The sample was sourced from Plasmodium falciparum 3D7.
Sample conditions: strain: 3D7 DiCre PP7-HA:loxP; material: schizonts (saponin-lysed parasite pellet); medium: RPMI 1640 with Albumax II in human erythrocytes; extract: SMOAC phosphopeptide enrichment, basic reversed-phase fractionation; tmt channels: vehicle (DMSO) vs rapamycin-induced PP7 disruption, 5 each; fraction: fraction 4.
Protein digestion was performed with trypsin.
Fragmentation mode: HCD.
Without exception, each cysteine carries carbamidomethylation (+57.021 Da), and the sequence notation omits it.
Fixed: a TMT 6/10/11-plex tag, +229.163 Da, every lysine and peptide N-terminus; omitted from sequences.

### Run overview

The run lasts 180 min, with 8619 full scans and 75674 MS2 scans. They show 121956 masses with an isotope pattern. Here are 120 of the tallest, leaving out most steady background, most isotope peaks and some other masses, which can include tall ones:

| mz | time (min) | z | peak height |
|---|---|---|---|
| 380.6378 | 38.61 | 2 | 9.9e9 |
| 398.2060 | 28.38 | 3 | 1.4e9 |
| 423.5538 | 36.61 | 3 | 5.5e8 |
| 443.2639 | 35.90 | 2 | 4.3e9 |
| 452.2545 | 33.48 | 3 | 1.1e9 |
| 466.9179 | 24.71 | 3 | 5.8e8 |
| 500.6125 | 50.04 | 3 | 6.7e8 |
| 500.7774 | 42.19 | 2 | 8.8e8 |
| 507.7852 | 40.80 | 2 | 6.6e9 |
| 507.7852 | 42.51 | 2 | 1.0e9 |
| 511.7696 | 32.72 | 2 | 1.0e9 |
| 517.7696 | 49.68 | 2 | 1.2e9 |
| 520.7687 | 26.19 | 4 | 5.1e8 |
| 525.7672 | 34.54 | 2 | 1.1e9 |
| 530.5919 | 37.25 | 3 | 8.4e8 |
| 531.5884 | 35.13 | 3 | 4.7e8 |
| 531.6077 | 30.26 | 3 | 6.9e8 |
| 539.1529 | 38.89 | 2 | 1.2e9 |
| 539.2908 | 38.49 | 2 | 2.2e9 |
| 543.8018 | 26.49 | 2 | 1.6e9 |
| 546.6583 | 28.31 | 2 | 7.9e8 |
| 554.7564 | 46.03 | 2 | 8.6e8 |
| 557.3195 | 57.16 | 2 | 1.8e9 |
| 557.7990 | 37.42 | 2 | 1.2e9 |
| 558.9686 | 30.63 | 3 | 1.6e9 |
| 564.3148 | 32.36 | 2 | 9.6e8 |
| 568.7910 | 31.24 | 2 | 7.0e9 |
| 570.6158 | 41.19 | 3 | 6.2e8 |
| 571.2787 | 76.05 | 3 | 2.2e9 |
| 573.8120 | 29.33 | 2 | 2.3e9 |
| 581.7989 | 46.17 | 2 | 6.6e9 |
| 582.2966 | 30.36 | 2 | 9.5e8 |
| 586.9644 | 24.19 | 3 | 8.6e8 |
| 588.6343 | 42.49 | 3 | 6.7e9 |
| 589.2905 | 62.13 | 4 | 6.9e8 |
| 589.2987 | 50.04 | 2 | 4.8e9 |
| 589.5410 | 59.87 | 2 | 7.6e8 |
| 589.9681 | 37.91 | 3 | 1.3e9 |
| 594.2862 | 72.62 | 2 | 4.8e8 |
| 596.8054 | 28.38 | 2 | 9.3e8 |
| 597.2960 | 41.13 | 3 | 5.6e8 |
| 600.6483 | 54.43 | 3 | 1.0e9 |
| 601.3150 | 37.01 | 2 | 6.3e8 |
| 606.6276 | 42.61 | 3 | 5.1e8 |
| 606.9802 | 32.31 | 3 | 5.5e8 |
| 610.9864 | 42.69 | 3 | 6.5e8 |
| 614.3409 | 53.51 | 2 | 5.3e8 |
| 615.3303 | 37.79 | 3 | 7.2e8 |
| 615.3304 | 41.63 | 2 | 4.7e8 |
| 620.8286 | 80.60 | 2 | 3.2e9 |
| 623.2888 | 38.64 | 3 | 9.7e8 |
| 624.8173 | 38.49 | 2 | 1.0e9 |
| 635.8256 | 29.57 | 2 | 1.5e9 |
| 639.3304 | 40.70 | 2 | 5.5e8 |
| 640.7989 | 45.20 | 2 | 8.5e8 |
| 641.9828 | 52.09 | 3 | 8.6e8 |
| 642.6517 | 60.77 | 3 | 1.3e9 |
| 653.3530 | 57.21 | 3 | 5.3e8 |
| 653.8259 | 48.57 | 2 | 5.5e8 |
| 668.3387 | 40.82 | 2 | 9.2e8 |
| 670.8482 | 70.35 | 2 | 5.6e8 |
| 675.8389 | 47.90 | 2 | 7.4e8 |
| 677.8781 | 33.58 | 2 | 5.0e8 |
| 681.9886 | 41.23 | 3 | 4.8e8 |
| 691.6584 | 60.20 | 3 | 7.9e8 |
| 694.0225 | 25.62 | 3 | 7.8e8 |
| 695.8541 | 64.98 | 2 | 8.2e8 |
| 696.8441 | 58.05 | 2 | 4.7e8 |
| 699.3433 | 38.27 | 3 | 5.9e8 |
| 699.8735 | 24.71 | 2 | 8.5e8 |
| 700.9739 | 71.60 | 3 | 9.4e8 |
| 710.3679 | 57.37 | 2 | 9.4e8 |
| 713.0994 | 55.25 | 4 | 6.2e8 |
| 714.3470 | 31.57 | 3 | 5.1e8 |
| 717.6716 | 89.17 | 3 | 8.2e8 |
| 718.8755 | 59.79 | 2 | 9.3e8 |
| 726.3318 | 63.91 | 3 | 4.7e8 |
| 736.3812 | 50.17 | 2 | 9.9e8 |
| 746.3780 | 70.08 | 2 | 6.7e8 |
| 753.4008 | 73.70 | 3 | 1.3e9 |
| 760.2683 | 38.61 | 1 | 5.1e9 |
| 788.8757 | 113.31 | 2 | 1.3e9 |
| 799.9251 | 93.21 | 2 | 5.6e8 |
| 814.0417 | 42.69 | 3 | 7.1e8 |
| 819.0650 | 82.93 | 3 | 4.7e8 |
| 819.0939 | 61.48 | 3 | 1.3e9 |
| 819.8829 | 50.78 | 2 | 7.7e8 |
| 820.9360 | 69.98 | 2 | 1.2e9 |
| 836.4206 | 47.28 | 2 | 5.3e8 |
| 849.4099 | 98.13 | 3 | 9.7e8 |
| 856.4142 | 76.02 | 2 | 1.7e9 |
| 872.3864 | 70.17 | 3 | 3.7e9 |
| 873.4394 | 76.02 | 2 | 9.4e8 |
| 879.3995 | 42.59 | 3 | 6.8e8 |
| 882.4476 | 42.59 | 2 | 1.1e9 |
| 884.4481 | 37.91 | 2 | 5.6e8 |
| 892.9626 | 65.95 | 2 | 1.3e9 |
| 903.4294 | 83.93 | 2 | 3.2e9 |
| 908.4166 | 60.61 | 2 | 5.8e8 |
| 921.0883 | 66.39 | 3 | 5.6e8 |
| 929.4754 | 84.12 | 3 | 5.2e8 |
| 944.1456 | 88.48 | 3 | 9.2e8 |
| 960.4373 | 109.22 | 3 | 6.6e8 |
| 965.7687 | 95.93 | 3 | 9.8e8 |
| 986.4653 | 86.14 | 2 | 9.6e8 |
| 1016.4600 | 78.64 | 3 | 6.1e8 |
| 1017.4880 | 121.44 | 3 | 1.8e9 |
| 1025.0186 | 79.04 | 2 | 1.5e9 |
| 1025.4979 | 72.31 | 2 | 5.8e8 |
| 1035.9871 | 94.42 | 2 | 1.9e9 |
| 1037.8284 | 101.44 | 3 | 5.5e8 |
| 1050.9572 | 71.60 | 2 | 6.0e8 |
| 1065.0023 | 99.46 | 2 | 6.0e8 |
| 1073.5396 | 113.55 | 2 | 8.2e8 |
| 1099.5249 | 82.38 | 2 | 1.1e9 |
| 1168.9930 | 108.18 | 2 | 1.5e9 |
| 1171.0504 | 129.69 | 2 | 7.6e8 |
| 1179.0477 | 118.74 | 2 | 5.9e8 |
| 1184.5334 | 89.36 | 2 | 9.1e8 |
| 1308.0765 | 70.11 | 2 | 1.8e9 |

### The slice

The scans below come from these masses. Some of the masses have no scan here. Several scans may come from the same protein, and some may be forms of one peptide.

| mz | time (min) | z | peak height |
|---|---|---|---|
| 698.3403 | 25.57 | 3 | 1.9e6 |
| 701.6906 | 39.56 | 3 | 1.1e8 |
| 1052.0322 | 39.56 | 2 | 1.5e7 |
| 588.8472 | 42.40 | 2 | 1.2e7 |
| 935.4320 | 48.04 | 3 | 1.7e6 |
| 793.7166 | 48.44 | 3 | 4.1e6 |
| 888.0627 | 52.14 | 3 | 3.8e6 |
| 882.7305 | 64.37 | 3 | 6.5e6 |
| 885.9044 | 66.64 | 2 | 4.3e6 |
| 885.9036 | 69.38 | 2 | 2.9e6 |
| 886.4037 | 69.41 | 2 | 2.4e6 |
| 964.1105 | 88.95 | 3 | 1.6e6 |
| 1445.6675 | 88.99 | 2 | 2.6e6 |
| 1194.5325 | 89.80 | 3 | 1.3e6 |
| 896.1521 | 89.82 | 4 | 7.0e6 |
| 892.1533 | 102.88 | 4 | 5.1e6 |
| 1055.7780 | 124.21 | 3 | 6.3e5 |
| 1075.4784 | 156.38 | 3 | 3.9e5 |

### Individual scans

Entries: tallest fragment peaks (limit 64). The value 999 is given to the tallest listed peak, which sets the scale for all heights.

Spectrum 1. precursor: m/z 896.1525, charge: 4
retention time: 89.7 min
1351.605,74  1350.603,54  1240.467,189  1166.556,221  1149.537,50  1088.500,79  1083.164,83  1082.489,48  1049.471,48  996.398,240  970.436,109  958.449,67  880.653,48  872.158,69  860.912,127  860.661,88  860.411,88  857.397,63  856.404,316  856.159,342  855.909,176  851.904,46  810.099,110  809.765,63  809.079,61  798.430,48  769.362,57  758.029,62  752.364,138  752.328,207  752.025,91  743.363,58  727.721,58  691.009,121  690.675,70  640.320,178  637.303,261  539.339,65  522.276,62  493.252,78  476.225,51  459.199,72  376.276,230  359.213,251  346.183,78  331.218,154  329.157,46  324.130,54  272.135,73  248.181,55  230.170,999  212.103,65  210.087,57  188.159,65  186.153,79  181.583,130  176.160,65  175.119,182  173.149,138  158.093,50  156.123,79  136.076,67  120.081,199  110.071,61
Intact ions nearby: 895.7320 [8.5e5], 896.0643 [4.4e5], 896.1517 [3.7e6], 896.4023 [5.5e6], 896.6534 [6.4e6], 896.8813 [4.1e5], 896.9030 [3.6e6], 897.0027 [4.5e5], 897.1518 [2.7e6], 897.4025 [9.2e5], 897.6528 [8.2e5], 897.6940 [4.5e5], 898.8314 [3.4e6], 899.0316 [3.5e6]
Assignment: EYDDEDEDKKDS(ph)DM(ox)LNSEFFGNR
Reliability: 0.98
Alternative assignments: none
Protein: HECT-type E3 ubiquitin transferase (PF3D7_0704600, C0H4K6)
Fragment annotation:
ion	m/z
immonium F	120.081
immonium Y	136.076
y1-NH3+	158.093
y1+	175.119
cleaved tag	230.170
y2-NH3+	272.135
y3-NH3+	329.157
a1+	331.218
y3+	346.183
b1+	359.213
y4-NH3+	476.225
y4+	493.252
b2+	522.276
b3+	637.303
y5+	640.320
b11+++	690.675
b11+++ isotope	691.009
b4+	752.328
y6+	769.362
y8+	970.436
b6+	996.398
y10-CH4SO+	1166.556
b8+	1240.467

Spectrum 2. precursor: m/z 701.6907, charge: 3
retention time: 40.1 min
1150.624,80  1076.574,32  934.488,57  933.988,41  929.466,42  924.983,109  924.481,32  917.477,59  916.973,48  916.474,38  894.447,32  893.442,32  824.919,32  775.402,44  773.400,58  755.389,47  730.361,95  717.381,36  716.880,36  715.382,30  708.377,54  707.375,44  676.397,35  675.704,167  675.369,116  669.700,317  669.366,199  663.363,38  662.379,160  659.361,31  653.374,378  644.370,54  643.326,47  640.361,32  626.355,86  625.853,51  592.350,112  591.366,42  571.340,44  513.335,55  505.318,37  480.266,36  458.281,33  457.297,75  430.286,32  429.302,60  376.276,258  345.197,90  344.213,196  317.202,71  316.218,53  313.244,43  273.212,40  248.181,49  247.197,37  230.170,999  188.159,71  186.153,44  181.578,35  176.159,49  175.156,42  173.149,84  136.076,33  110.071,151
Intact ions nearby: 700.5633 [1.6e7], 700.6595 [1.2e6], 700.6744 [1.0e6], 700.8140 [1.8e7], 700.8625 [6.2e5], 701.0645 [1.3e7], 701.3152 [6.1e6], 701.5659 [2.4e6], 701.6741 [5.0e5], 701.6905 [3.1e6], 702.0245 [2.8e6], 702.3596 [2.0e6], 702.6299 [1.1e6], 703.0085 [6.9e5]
Assignment: NINS(ph)DKGEDSEK
Reliability: 0.99
Alternative assignments: none
Protein: HECT-type E3 ubiquitin transferase (PF3D7_0704600, C0H4K6)
Fragment annotation:
ion	m/z
cleaved tag	230.170
a1+	316.218
b1+	344.213
y1+	376.276
a2+	429.302
b2+	457.297
y2+	505.318
b3+	571.340
y3+	592.350
y7++	625.853
b4-H3PO4+	640.361
y4+	707.375
b5-H3PO4+	755.389
y6+	893.442
y6+ isotope	894.447

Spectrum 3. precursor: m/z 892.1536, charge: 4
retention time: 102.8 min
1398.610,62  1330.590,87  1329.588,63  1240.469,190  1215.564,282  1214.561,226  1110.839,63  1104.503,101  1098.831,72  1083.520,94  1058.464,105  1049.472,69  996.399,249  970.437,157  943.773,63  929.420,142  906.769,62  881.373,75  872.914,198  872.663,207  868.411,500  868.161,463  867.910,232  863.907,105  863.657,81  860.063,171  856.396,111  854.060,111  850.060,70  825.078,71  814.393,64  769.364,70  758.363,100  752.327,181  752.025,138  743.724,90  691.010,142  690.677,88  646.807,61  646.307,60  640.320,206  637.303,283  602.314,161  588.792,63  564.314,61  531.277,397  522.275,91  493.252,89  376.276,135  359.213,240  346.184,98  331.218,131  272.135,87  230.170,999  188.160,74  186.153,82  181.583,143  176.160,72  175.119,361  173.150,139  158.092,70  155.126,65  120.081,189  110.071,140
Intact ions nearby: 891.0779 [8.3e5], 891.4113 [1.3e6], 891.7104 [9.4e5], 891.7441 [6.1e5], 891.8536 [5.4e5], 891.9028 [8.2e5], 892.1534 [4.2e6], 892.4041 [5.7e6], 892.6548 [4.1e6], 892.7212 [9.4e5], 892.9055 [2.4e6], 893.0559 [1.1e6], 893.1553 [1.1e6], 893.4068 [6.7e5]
Relative to scan 1, this peptide measures about 16.00 Da lighter. The peaks in common include scan 1's b8+, b11+++, y1+, y3+, y4+, y5+, y6+ and y8+.
Assignment: EYDDEDEDKKDS(ph)DMLNSEFFGNR
Reliability: 0.99
Alternative assignments: none
Protein: HECT-type E3 ubiquitin transferase (PF3D7_0704600, C0H4K6)
Fragment annotation:
ion	m/z
immonium F	120.081
y1-NH3+	158.092
y1+	175.119
cleaved tag	230.170
y2-NH3+	272.135
a1+	331.218
y3+	346.184
b1+	359.213
y4+	493.252
b2+	522.275
b3+	637.303
y5+	640.320
b11+++	690.677
b11+++ isotope	691.010
b4+	752.327
y6+	769.364
y16+++	814.393
y7+	856.396
b5+	881.373
y8+	970.437
b6+	996.399
y9+	1083.520
y10+	1214.561
y10+ isotope	1215.564
b8+	1240.469
y11+	1329.588
y11+ isotope	1330.590
y12-H3PO4+	1398.610

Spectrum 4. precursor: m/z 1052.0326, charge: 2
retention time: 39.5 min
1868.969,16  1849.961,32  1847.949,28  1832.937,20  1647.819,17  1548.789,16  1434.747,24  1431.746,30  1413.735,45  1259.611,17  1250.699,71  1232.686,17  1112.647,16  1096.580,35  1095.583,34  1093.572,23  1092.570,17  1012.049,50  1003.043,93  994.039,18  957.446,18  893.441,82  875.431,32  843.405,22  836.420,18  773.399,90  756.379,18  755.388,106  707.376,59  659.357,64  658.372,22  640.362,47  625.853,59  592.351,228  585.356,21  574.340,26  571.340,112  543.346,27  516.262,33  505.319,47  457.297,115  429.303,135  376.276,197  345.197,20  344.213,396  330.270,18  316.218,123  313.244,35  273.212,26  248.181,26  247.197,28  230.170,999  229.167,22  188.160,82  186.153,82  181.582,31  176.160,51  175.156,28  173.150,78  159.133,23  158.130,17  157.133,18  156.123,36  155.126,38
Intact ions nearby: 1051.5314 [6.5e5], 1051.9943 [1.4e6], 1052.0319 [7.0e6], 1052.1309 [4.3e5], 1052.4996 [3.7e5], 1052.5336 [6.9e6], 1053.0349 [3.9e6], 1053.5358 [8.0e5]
The same neutral mass as scan 2, at another charge. Recurring here: that scan's b2+, b3+, y1+, y2+, y3+, y4+, y6+ and y7++.
Assignment: NINS(ph)DKGEDSEK
Reliability: 0.99
Alternative assignments: none
Protein: HECT-type E3 ubiquitin transferase (PF3D7_0704600, C0H4K6)
Fragment annotation:
ion	m/z
cleaved tag	230.170
a1+	316.218
b1+	344.213
y1+	376.276
a2+	429.303
b2+	457.297
y2+	505.319
a3+	543.346
b3+	571.340
y3-H2O+	574.340
y3+	592.351
y7++	625.853
b4-H3PO4+	640.362
int. DKGE	659.357
y4+	707.376
b5-H3PO4+	755.388
y5+	836.420
y6-H2O+	875.431
y6+	893.441
precursor-H3PO4++	1003.043
b6-H3PO4+	1112.647
y7-H2O+	1232.686
y7+	1250.699
b9-H3PO4+	1413.735
y9-H3PO4+	1434.747
y10-H3PO4+	1548.789

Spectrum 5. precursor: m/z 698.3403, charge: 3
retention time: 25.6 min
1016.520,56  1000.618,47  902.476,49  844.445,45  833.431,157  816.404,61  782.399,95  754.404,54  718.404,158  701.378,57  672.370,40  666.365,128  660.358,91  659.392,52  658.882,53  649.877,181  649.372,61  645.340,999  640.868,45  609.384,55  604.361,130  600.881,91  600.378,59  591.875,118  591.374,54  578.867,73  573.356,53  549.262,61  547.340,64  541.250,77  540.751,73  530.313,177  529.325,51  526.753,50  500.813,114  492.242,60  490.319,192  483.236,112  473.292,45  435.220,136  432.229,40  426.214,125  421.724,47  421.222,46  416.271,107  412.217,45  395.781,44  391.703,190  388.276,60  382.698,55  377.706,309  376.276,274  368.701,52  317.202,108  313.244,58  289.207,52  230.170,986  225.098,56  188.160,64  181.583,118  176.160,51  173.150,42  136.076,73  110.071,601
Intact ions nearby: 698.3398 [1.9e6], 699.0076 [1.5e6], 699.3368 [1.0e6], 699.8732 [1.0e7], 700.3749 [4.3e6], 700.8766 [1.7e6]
Assignment: SVNDHSNNYDNNNK
Reliability: 0.99
Alternative assignments: none
Protein: HECT-type E3 ubiquitin transferase (PF3D7_0704600, C0H4K6)
Fragment annotation:
ion	m/z
immonium H	110.071
immonium Y	136.076
int. HS	225.098
cleaved tag	230.170
a1+	289.207
b1+	317.202
y1+	376.276
b5-H2O++	382.698
a2+	388.276
b5++	391.703
b2+	416.271
b6-H2O++	426.214
b6++	435.220
y2-NH3+	473.292
b7-H2O++	483.236
y2+	490.319
b7++	492.242
b3+	530.313
b8-NH3++	540.751
b8-NH3++ isotope	541.250
b8++	549.262
y3+	604.361
b4+	645.340
y4-NH3+	701.378
y4+	718.404
a5+	754.404
b5+	782.399
y5-NH3+	816.404
y5+	833.431

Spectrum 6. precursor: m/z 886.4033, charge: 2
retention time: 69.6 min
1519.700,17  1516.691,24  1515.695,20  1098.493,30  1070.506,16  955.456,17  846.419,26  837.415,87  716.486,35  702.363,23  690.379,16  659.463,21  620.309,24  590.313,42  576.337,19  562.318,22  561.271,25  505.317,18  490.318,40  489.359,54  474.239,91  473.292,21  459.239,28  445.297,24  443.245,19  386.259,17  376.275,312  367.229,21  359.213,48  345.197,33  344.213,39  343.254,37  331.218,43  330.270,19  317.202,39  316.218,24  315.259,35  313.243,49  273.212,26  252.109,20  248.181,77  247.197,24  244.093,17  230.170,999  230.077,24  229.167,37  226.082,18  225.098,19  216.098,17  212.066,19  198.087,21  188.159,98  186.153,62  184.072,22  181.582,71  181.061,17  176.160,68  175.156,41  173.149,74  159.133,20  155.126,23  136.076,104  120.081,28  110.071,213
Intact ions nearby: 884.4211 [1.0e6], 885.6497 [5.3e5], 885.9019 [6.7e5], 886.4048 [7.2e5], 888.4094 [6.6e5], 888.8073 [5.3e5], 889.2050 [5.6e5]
Assignment: EDSTSSFNMS(ph)K as its M+1 isotope
Reliability: 0.85
Alternative assignments: none of these (0.15)
Protein: HECT-type E3 ubiquitin transferase (PF3D7_0704600, C0H4K6)
Fragment annotation:
ion	m/z
immonium F	120.081
cleaved tag	230.170
a1+	331.218
b1+	359.213
y1+	376.275
y2-H3PO4+	445.297
b2+	474.239
b3+	561.271
y3-H3PO4+	576.337
y4-H3PO4+	690.379

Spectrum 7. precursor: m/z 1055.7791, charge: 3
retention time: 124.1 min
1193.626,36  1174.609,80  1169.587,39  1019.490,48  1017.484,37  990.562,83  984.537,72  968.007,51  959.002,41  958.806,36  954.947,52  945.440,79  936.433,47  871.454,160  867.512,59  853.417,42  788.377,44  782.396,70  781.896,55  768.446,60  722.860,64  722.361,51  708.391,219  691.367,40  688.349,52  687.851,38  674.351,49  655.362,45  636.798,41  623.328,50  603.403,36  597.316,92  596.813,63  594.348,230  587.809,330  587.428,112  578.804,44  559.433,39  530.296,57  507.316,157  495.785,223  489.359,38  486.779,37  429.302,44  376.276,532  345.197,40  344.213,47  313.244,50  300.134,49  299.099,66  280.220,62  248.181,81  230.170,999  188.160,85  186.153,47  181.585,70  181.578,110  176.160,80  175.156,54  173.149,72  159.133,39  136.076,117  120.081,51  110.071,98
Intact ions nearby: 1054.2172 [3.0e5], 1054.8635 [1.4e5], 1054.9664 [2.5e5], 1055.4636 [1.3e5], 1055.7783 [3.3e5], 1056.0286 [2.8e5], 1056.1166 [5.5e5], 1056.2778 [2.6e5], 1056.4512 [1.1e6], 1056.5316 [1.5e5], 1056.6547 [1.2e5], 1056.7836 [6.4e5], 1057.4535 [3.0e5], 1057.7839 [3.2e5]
Assignment: KEDNNDLPS(ph)VM(ox)T(ph)CT(ph)NY(ph)LK
Reliability: 0.40
Alternative assignments: none of these (0.60)
Protein: HECT-type E3 ubiquitin transferase (PF3D7_0704600, C0H4K6), if the peptide is right
Fragment annotation:
ion	m/z
immonium Y	136.076
cleaved tag	230.170
y1+	376.276
y2+	489.359
b5++	530.296
a1+	559.433
b6-H2O++	578.804
b1+	587.428
b6++	587.809
b6+	1174.609

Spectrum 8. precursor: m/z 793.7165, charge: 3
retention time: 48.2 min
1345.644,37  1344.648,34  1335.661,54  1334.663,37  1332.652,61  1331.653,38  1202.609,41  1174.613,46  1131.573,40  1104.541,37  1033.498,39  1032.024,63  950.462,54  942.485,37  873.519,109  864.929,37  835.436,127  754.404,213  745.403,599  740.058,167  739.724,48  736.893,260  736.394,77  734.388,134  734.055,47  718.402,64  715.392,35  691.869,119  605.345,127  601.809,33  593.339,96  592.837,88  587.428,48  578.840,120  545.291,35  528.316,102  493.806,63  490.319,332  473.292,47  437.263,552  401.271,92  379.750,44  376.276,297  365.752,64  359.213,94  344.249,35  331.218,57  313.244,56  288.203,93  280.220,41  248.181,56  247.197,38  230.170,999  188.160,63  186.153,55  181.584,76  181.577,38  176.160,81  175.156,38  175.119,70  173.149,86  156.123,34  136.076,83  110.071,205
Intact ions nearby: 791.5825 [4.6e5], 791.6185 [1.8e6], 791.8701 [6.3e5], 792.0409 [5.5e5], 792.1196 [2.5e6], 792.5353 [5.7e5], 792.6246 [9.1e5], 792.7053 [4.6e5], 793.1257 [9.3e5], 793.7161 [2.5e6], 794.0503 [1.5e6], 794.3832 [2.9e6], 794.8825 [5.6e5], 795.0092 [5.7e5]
Assignment: KGNDLS(ph)EM(ox)DTEDNK
Reliability: 0.99
Alternative assignments: none
Protein: Tetratricopeptide repeat protein, putative (PF3D7_0926500, Q8I2P4)
Fragment annotation:
ion	m/z
cleaved tag	230.170
y1+	376.276
b3++	379.750
b4++	437.263
y2-NH3+	473.292
y2+	490.319
b5++	493.806
b6-H3PO4++	528.316
b1+	587.428
b7-H3PO4++	592.837
b7-H3PO4++ isotope	593.339
y3+	605.345
y4+	734.388
y5+	835.436
b4+	873.519
y6+	950.462
y7-CH4SO+	1033.498

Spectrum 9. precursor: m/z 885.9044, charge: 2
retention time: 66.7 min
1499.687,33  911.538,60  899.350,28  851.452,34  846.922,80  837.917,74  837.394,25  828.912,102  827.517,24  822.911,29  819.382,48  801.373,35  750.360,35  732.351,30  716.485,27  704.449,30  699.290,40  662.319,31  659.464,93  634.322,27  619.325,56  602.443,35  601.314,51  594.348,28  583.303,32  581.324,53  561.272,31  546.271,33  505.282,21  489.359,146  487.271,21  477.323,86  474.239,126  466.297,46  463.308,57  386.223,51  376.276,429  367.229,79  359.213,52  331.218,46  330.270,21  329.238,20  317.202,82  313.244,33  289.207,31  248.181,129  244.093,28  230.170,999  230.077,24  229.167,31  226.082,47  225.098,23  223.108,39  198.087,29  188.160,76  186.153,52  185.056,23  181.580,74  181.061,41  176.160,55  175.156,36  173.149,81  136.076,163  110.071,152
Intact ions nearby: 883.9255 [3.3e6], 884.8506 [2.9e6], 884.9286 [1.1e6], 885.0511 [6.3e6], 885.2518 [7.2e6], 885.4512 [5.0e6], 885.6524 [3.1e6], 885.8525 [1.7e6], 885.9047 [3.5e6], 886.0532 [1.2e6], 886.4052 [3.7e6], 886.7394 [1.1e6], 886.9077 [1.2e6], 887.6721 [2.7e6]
Assignment: EDSTS(ph)SFNMSK
Reliability: 0.60
Alternative assignments: EDSTSS(ph)FNMSK (0.35)
Protein: HECT-type E3 ubiquitin transferase (PF3D7_0704600, C0H4K6)
Fragment annotation for the leading candidate:
ion	m/z
cleaved tag	230.170
a1+	331.218
b1+	359.213
y1+	376.276
y2+	463.308
b2+	474.239
b3+	561.272
y3+	594.348
a4+	634.322
b4+	662.319

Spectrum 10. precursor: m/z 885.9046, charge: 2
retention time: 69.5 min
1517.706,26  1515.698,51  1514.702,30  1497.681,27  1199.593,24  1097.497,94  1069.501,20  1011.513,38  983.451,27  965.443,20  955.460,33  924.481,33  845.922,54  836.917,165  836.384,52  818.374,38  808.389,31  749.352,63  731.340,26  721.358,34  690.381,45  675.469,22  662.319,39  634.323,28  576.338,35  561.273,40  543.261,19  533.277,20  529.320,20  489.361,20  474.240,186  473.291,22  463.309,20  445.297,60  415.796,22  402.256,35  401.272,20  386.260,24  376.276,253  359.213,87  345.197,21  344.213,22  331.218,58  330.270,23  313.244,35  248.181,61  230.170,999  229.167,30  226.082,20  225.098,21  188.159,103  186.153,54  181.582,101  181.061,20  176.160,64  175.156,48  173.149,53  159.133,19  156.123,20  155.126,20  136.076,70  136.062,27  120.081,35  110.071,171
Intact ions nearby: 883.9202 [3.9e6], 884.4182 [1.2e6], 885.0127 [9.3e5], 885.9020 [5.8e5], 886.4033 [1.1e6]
Assignment: EDSTSSFNMS(ph)K
Reliability: 0.99
Alternative assignments: none
Protein: HECT-type E3 ubiquitin transferase (PF3D7_0704600, C0H4K6)
Fragment annotation:
ion	m/z
immonium F	120.081
cleaved tag	230.170
a1+	331.218
b1+	359.213
y1+	376.276
y2-H3PO4+	445.297
b2+	474.240
a3+	533.277
b3-H2O+	543.261
b3+	561.273
y3-H3PO4+	576.338
a4+	634.323
b4+	662.319
y4-H3PO4+	690.381
a5+	721.358
b5-H2O+	731.340
b5+	749.352
a6+	808.389
b6-H2O+	818.374
b6+	836.384
precursor-H3PO4++	836.917
y6-H3PO4+	924.481
a7+	955.460
b7-H2O+	965.443
b7+	983.451
y7-H3PO4+	1011.513
a8+	1069.501
b8+	1097.497
y9-H3PO4+	1199.593

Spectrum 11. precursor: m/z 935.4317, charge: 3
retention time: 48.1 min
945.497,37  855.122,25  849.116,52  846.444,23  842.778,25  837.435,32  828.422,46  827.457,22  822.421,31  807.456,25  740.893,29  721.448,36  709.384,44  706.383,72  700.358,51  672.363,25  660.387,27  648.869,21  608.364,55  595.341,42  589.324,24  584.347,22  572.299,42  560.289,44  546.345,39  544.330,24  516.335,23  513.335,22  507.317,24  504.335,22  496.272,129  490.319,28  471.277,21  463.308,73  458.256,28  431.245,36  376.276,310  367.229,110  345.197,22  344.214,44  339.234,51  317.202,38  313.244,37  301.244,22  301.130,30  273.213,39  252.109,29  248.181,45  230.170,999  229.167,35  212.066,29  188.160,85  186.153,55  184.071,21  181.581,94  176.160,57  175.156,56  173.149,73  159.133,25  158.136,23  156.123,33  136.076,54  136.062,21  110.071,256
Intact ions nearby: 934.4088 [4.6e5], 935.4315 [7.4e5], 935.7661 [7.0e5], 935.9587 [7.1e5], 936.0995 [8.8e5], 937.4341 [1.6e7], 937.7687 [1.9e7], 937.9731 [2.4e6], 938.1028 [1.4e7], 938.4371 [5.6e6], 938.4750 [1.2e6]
Assignment: HEVNTKEDS(ph)TS(ph)SFNM(ox)SK
Reliability: 0.35
Alternative assignments: HEVNTKEDS(ph)TSS(ph)FNM(ox)SK (0.30); HEVNTKEDS(ph)T(ph)SSFNM(ox)SK (0.20); HEVNTKEDSTS(ph)S(ph)FNM(ox)SK (0.05)
Protein: HECT-type E3 ubiquitin transferase (PF3D7_0704600, C0H4K6)
Fragment annotation for the leading candidate:
ion	m/z
immonium H	110.071
cleaved tag	230.170
a1+	339.234
b1+	367.229
y1+	376.276
y2+	463.308
b2+	496.272
y3-CH4SO+	546.345
b6++	584.347
b3+	595.341
b7++	648.869
y4-CH4SO+	660.387
b8++	706.383
b4+	709.384
b9-H3PO4++	740.893
y5-CH4SO+	807.456

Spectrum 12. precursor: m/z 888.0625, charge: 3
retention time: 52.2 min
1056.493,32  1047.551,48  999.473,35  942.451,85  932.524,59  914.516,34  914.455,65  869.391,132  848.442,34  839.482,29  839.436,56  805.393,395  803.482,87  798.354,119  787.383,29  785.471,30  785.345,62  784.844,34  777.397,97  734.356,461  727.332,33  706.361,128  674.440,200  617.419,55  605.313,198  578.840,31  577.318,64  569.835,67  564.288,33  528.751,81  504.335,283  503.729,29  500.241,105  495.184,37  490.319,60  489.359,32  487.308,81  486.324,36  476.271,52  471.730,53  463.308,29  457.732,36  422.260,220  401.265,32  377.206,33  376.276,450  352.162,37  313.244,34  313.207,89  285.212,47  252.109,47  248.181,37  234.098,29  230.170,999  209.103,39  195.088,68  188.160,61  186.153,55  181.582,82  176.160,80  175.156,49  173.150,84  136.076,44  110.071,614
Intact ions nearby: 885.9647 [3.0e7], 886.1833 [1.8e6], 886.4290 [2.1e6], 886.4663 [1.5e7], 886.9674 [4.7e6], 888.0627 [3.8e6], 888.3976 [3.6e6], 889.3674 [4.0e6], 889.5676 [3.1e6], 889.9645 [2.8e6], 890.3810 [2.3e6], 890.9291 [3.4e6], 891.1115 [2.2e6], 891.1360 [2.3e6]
Assignment: M(ox)YEEAHGGVS(ph)NDDEEGIQK
Reliability: 0.99
Alternative assignments: none
Protein: HECT-type E3 ubiquitin transferase (PF3D7_0704600, C0H4K6)
Fragment annotation:
ion	m/z
immonium H	110.071
immonium Y	136.076
cleaved tag	230.170
int. HGG	252.109
y1+	376.276
b1+	377.206
b2-CH4SO+	476.271
y2-H2O+	486.324
y2-NH3+	487.308
b6++	503.729
y2+	504.335
b3-CH4SO+	605.313
y3+	617.419
y4+	674.440
b4-CH4SO+	734.356
y5-H2O+	785.471
b4+	798.354
y5+	803.482
b5-CH4SO+	805.393
b5+	869.391
y6-H2O+	914.516
y6+	932.524
b6-CH4SO+	942.451
b7-CH4SO+	999.473
y7+	1047.551
b8-CH4SO+	1056.493

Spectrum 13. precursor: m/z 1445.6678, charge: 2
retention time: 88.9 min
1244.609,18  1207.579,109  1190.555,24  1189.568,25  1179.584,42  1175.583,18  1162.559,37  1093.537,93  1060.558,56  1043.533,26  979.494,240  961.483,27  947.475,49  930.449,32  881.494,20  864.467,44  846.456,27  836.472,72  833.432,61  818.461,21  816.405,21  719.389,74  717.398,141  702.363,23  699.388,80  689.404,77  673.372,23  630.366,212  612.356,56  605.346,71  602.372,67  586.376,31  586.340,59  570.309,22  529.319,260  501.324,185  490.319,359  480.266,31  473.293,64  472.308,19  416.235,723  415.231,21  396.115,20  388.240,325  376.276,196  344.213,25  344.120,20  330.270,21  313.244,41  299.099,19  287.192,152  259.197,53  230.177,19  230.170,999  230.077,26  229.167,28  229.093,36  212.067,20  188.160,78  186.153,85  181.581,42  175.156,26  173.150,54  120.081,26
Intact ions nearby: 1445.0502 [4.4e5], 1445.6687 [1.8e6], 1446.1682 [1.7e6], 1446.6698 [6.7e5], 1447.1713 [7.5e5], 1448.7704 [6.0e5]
Assignment: GEITSFDNNINNS(ph)DLNNNDNK
Reliability: 0.99
Alternative assignments: none
Protein: HECT-type E3 ubiquitin transferase (PF3D7_0704600, C0H4K6)
Fragment annotation:
ion	m/z
immonium F	120.081
int. NN	229.093
int. DN	230.077
cleaved tag	230.170
a1+	259.197
b1+	287.192
int. DNN	344.120
y1+	376.276
a2+	388.240
int. S(ph)DL	396.115
b2+	416.235
y2-H2O+	472.308
y2-NH3+	473.293
y2+	490.319
a3+	501.324
b3+	529.319
a4+	602.372
y3+	605.346
b4-H2O+	612.356
b4+	630.366
a5+	689.404
b5-H2O+	699.388
y4-NH3+	702.363
b5+	717.398
y4+	719.389
y5-NH3+	816.405
y5+	833.432
a6+	836.472
b6-H2O+	846.456
b6+	864.467
y6-NH3+	930.449
y6+	947.475
b7-H2O+	961.483
b7+	979.494
y7-NH3+	1043.533
y7+	1060.558
b8+	1093.537
y8+	1175.583
a9+	1179.584
b9-H2O+	1189.568
b9-NH3+	1190.555
b9+	1207.579
y9-H3PO4+	1244.609

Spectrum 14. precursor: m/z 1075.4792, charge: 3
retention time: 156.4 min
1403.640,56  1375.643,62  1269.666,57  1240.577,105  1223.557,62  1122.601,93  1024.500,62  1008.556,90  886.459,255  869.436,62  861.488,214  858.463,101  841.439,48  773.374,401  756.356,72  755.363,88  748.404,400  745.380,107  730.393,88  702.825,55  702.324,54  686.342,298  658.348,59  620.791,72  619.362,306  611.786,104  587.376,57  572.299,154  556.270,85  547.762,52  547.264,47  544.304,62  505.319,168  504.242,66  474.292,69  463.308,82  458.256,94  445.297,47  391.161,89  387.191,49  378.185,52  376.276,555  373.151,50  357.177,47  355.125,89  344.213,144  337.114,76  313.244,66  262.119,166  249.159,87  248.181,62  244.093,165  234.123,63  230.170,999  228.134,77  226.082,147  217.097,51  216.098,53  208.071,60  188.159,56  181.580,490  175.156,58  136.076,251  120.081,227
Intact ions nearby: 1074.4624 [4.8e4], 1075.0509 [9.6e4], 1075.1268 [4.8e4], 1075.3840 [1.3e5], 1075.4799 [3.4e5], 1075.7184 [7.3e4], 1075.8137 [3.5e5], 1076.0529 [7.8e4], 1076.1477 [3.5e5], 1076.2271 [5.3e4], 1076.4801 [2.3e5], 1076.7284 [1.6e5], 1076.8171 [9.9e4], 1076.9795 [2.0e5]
Assignment: NNNNSIS(ph)S(ph)SEYLNEFNFIENEK
Reliability: 0.35
Alternative assignments: NNNNSIS(ph)SS(ph)EYLNEFNFIENEK (0.25); NNNNSISS(ph)S(ph)EYLNEFNFIENEK (0.15); NNNNSIS(ph)SSEY(ph)LNEFNFIENEK (0.10)
Protein: HECT-type E3 ubiquitin transferase (PF3D7_0704600, C0H4K6)
Fragment annotation for the leading candidate:
ion	m/z
immonium F	120.081
immonium Y	136.076
int. NE-CO	216.098
int. NE-H2O	226.082
int. LN	228.134
cleaved tag	230.170
int. FN-CO	234.123
int. NE	244.093
int. FN	262.119
b1+	344.213
int. LNE	357.177
int. NEF-H2O	373.151
y1+	376.276
int. NEF	391.161
b2+	458.256
int. LNEF	504.242
y2+	505.319
a3+	544.304
b3+	572.299
y3+	619.362
a4+	658.348
b4+	686.342
y4-H2O+	730.393
a5+	745.380
y4+	748.404
b5-H2O+	755.363
b5+	773.374
a6+	858.463
y5+	861.488
b6-NH3+	869.436
b6+	886.459
y6+	1008.556
y7+	1122.601
y8+	1269.666

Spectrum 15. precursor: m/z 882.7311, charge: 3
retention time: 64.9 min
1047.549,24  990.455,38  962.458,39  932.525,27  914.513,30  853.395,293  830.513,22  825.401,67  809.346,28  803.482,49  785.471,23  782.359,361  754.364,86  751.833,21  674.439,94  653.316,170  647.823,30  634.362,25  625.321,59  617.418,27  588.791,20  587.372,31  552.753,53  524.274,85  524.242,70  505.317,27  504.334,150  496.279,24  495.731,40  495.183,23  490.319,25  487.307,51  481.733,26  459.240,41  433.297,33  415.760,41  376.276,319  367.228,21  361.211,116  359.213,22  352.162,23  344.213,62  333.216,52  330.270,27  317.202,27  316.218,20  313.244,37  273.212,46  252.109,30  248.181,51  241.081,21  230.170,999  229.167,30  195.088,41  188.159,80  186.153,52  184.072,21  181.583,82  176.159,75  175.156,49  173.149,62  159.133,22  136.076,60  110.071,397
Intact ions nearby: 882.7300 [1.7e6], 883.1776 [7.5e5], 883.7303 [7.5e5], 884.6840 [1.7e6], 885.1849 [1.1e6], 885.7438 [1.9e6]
Compared with scan 12, this peptide measures about 15.99 Da lighter. The peaks in common include scan 12's y1+, y2+, y3+, y4+, y5+, y6+ and y7+. Shifted by that mass, divided by the ion's charge: that scan's b1+ to 361.211, b4+ to 782.359, b5+ to 853.395, b6++ to 495.731.
Assignment: MYEEAHGGVS(ph)NDDEEGIQK
Reliability: 0.99
Alternative assignments: none
Protein: HECT-type E3 ubiquitin transferase (PF3D7_0704600, C0H4K6)
Fragment annotation:
ion	m/z
immonium H	110.071
immonium Y	136.076
int. HG	195.088
cleaved tag	230.170
int. HGG	252.109
a1+	333.216
b1+	361.211
y1+	376.276
y2-NH3+	487.307
b6++	495.731
a2+	496.279
y2+	504.334
b7++	524.242
b2+	524.274
b8++	552.753
y3+	617.418
a3+	625.321
b3+	653.316
y4+	674.439
a4+	754.364
b4+	782.359
y5-H2O+	785.471
y5+	803.482
a5+	825.401
b5+	853.395
y6-H2O+	914.513
y6+	932.525
a6+	962.458
b6+	990.455
y7+	1047.549

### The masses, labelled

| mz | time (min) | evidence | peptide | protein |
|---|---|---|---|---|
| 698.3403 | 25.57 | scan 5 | SVNDHSNNYDNNNK | HECT-type E3 ubiquitin transferase (C0H4K6) |
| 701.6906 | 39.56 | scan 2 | NINS(ph)DKGEDSEK | HECT-type E3 ubiquitin transferase (C0H4K6) |
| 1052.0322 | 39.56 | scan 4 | NINS(ph)DKGEDSEK | HECT-type E3 ubiquitin transferase (C0H4K6) |
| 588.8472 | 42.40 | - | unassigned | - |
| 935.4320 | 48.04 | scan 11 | HEVNTKEDS(ph)TS(ph)SFNM(ox)SK (site uncertain) | HECT-type E3 ubiquitin transferase (C0H4K6) |
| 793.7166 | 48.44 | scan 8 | KGNDLS(ph)EM(ox)DTEDNK | Tetratricopeptide repeat protein, putative (Q8I2P4) |
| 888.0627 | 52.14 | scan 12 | M(ox)YEEAHGGVS(ph)NDDEEGIQK | HECT-type E3 ubiquitin transferase (C0H4K6) |
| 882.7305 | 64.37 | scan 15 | MYEEAHGGVS(ph)NDDEEGIQK | HECT-type E3 ubiquitin transferase (C0H4K6) |
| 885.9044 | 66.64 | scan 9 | EDSTS(ph)SFNMSK (site uncertain) | HECT-type E3 ubiquitin transferase (C0H4K6) |
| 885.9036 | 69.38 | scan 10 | EDSTSSFNMS(ph)K | HECT-type E3 ubiquitin transferase (C0H4K6) |
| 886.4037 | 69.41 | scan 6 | EDSTSSFNMS(ph)K as its M+1 isotope | HECT-type E3 ubiquitin transferase (C0H4K6) |
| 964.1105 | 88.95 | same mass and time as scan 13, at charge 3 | GEITSFDNNINNS(ph)DLNNNDNK | HECT-type E3 ubiquitin transferase (C0H4K6) |
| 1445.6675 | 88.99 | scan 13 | GEITSFDNNINNS(ph)DLNNNDNK | HECT-type E3 ubiquitin transferase (C0H4K6) |
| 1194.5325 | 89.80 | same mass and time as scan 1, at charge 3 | EYDDEDEDKKDS(ph)DM(ox)LNSEFFGNR | HECT-type E3 ubiquitin transferase (C0H4K6) |
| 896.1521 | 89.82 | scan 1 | EYDDEDEDKKDS(ph)DM(ox)LNSEFFGNR | HECT-type E3 ubiquitin transferase (C0H4K6) |
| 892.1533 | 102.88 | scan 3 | EYDDEDEDKKDS(ph)DMLNSEFFGNR | HECT-type E3 ubiquitin transferase (C0H4K6) |
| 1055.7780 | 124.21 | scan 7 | KEDNNDLPS(ph)VM(ox)T(ph)CT(ph)NY(ph)LK (only a guess) | HECT-type E3 ubiquitin transferase (C0H4K6), if the peptide is right |
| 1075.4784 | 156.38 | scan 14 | NNNNSIS(ph)S(ph)SEYLNEFNFIENEK (site uncertain) | HECT-type E3 ubiquitin transferase (C0H4K6) |

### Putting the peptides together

- Scans 1, 2, 3, 4, 5, 6, 9, 10, 11, 12, 13, 14 and 15: 8 peptides of HECT-type E3 ubiquitin transferase (PF3D7_0704600, C0H4K6). These scans cover residues 2277-2314, 2646-2659, 2671-2692, 3117-3139, 3303-3321 and 3332-3343 of its 3893 residues. Scan 7 may belong here too.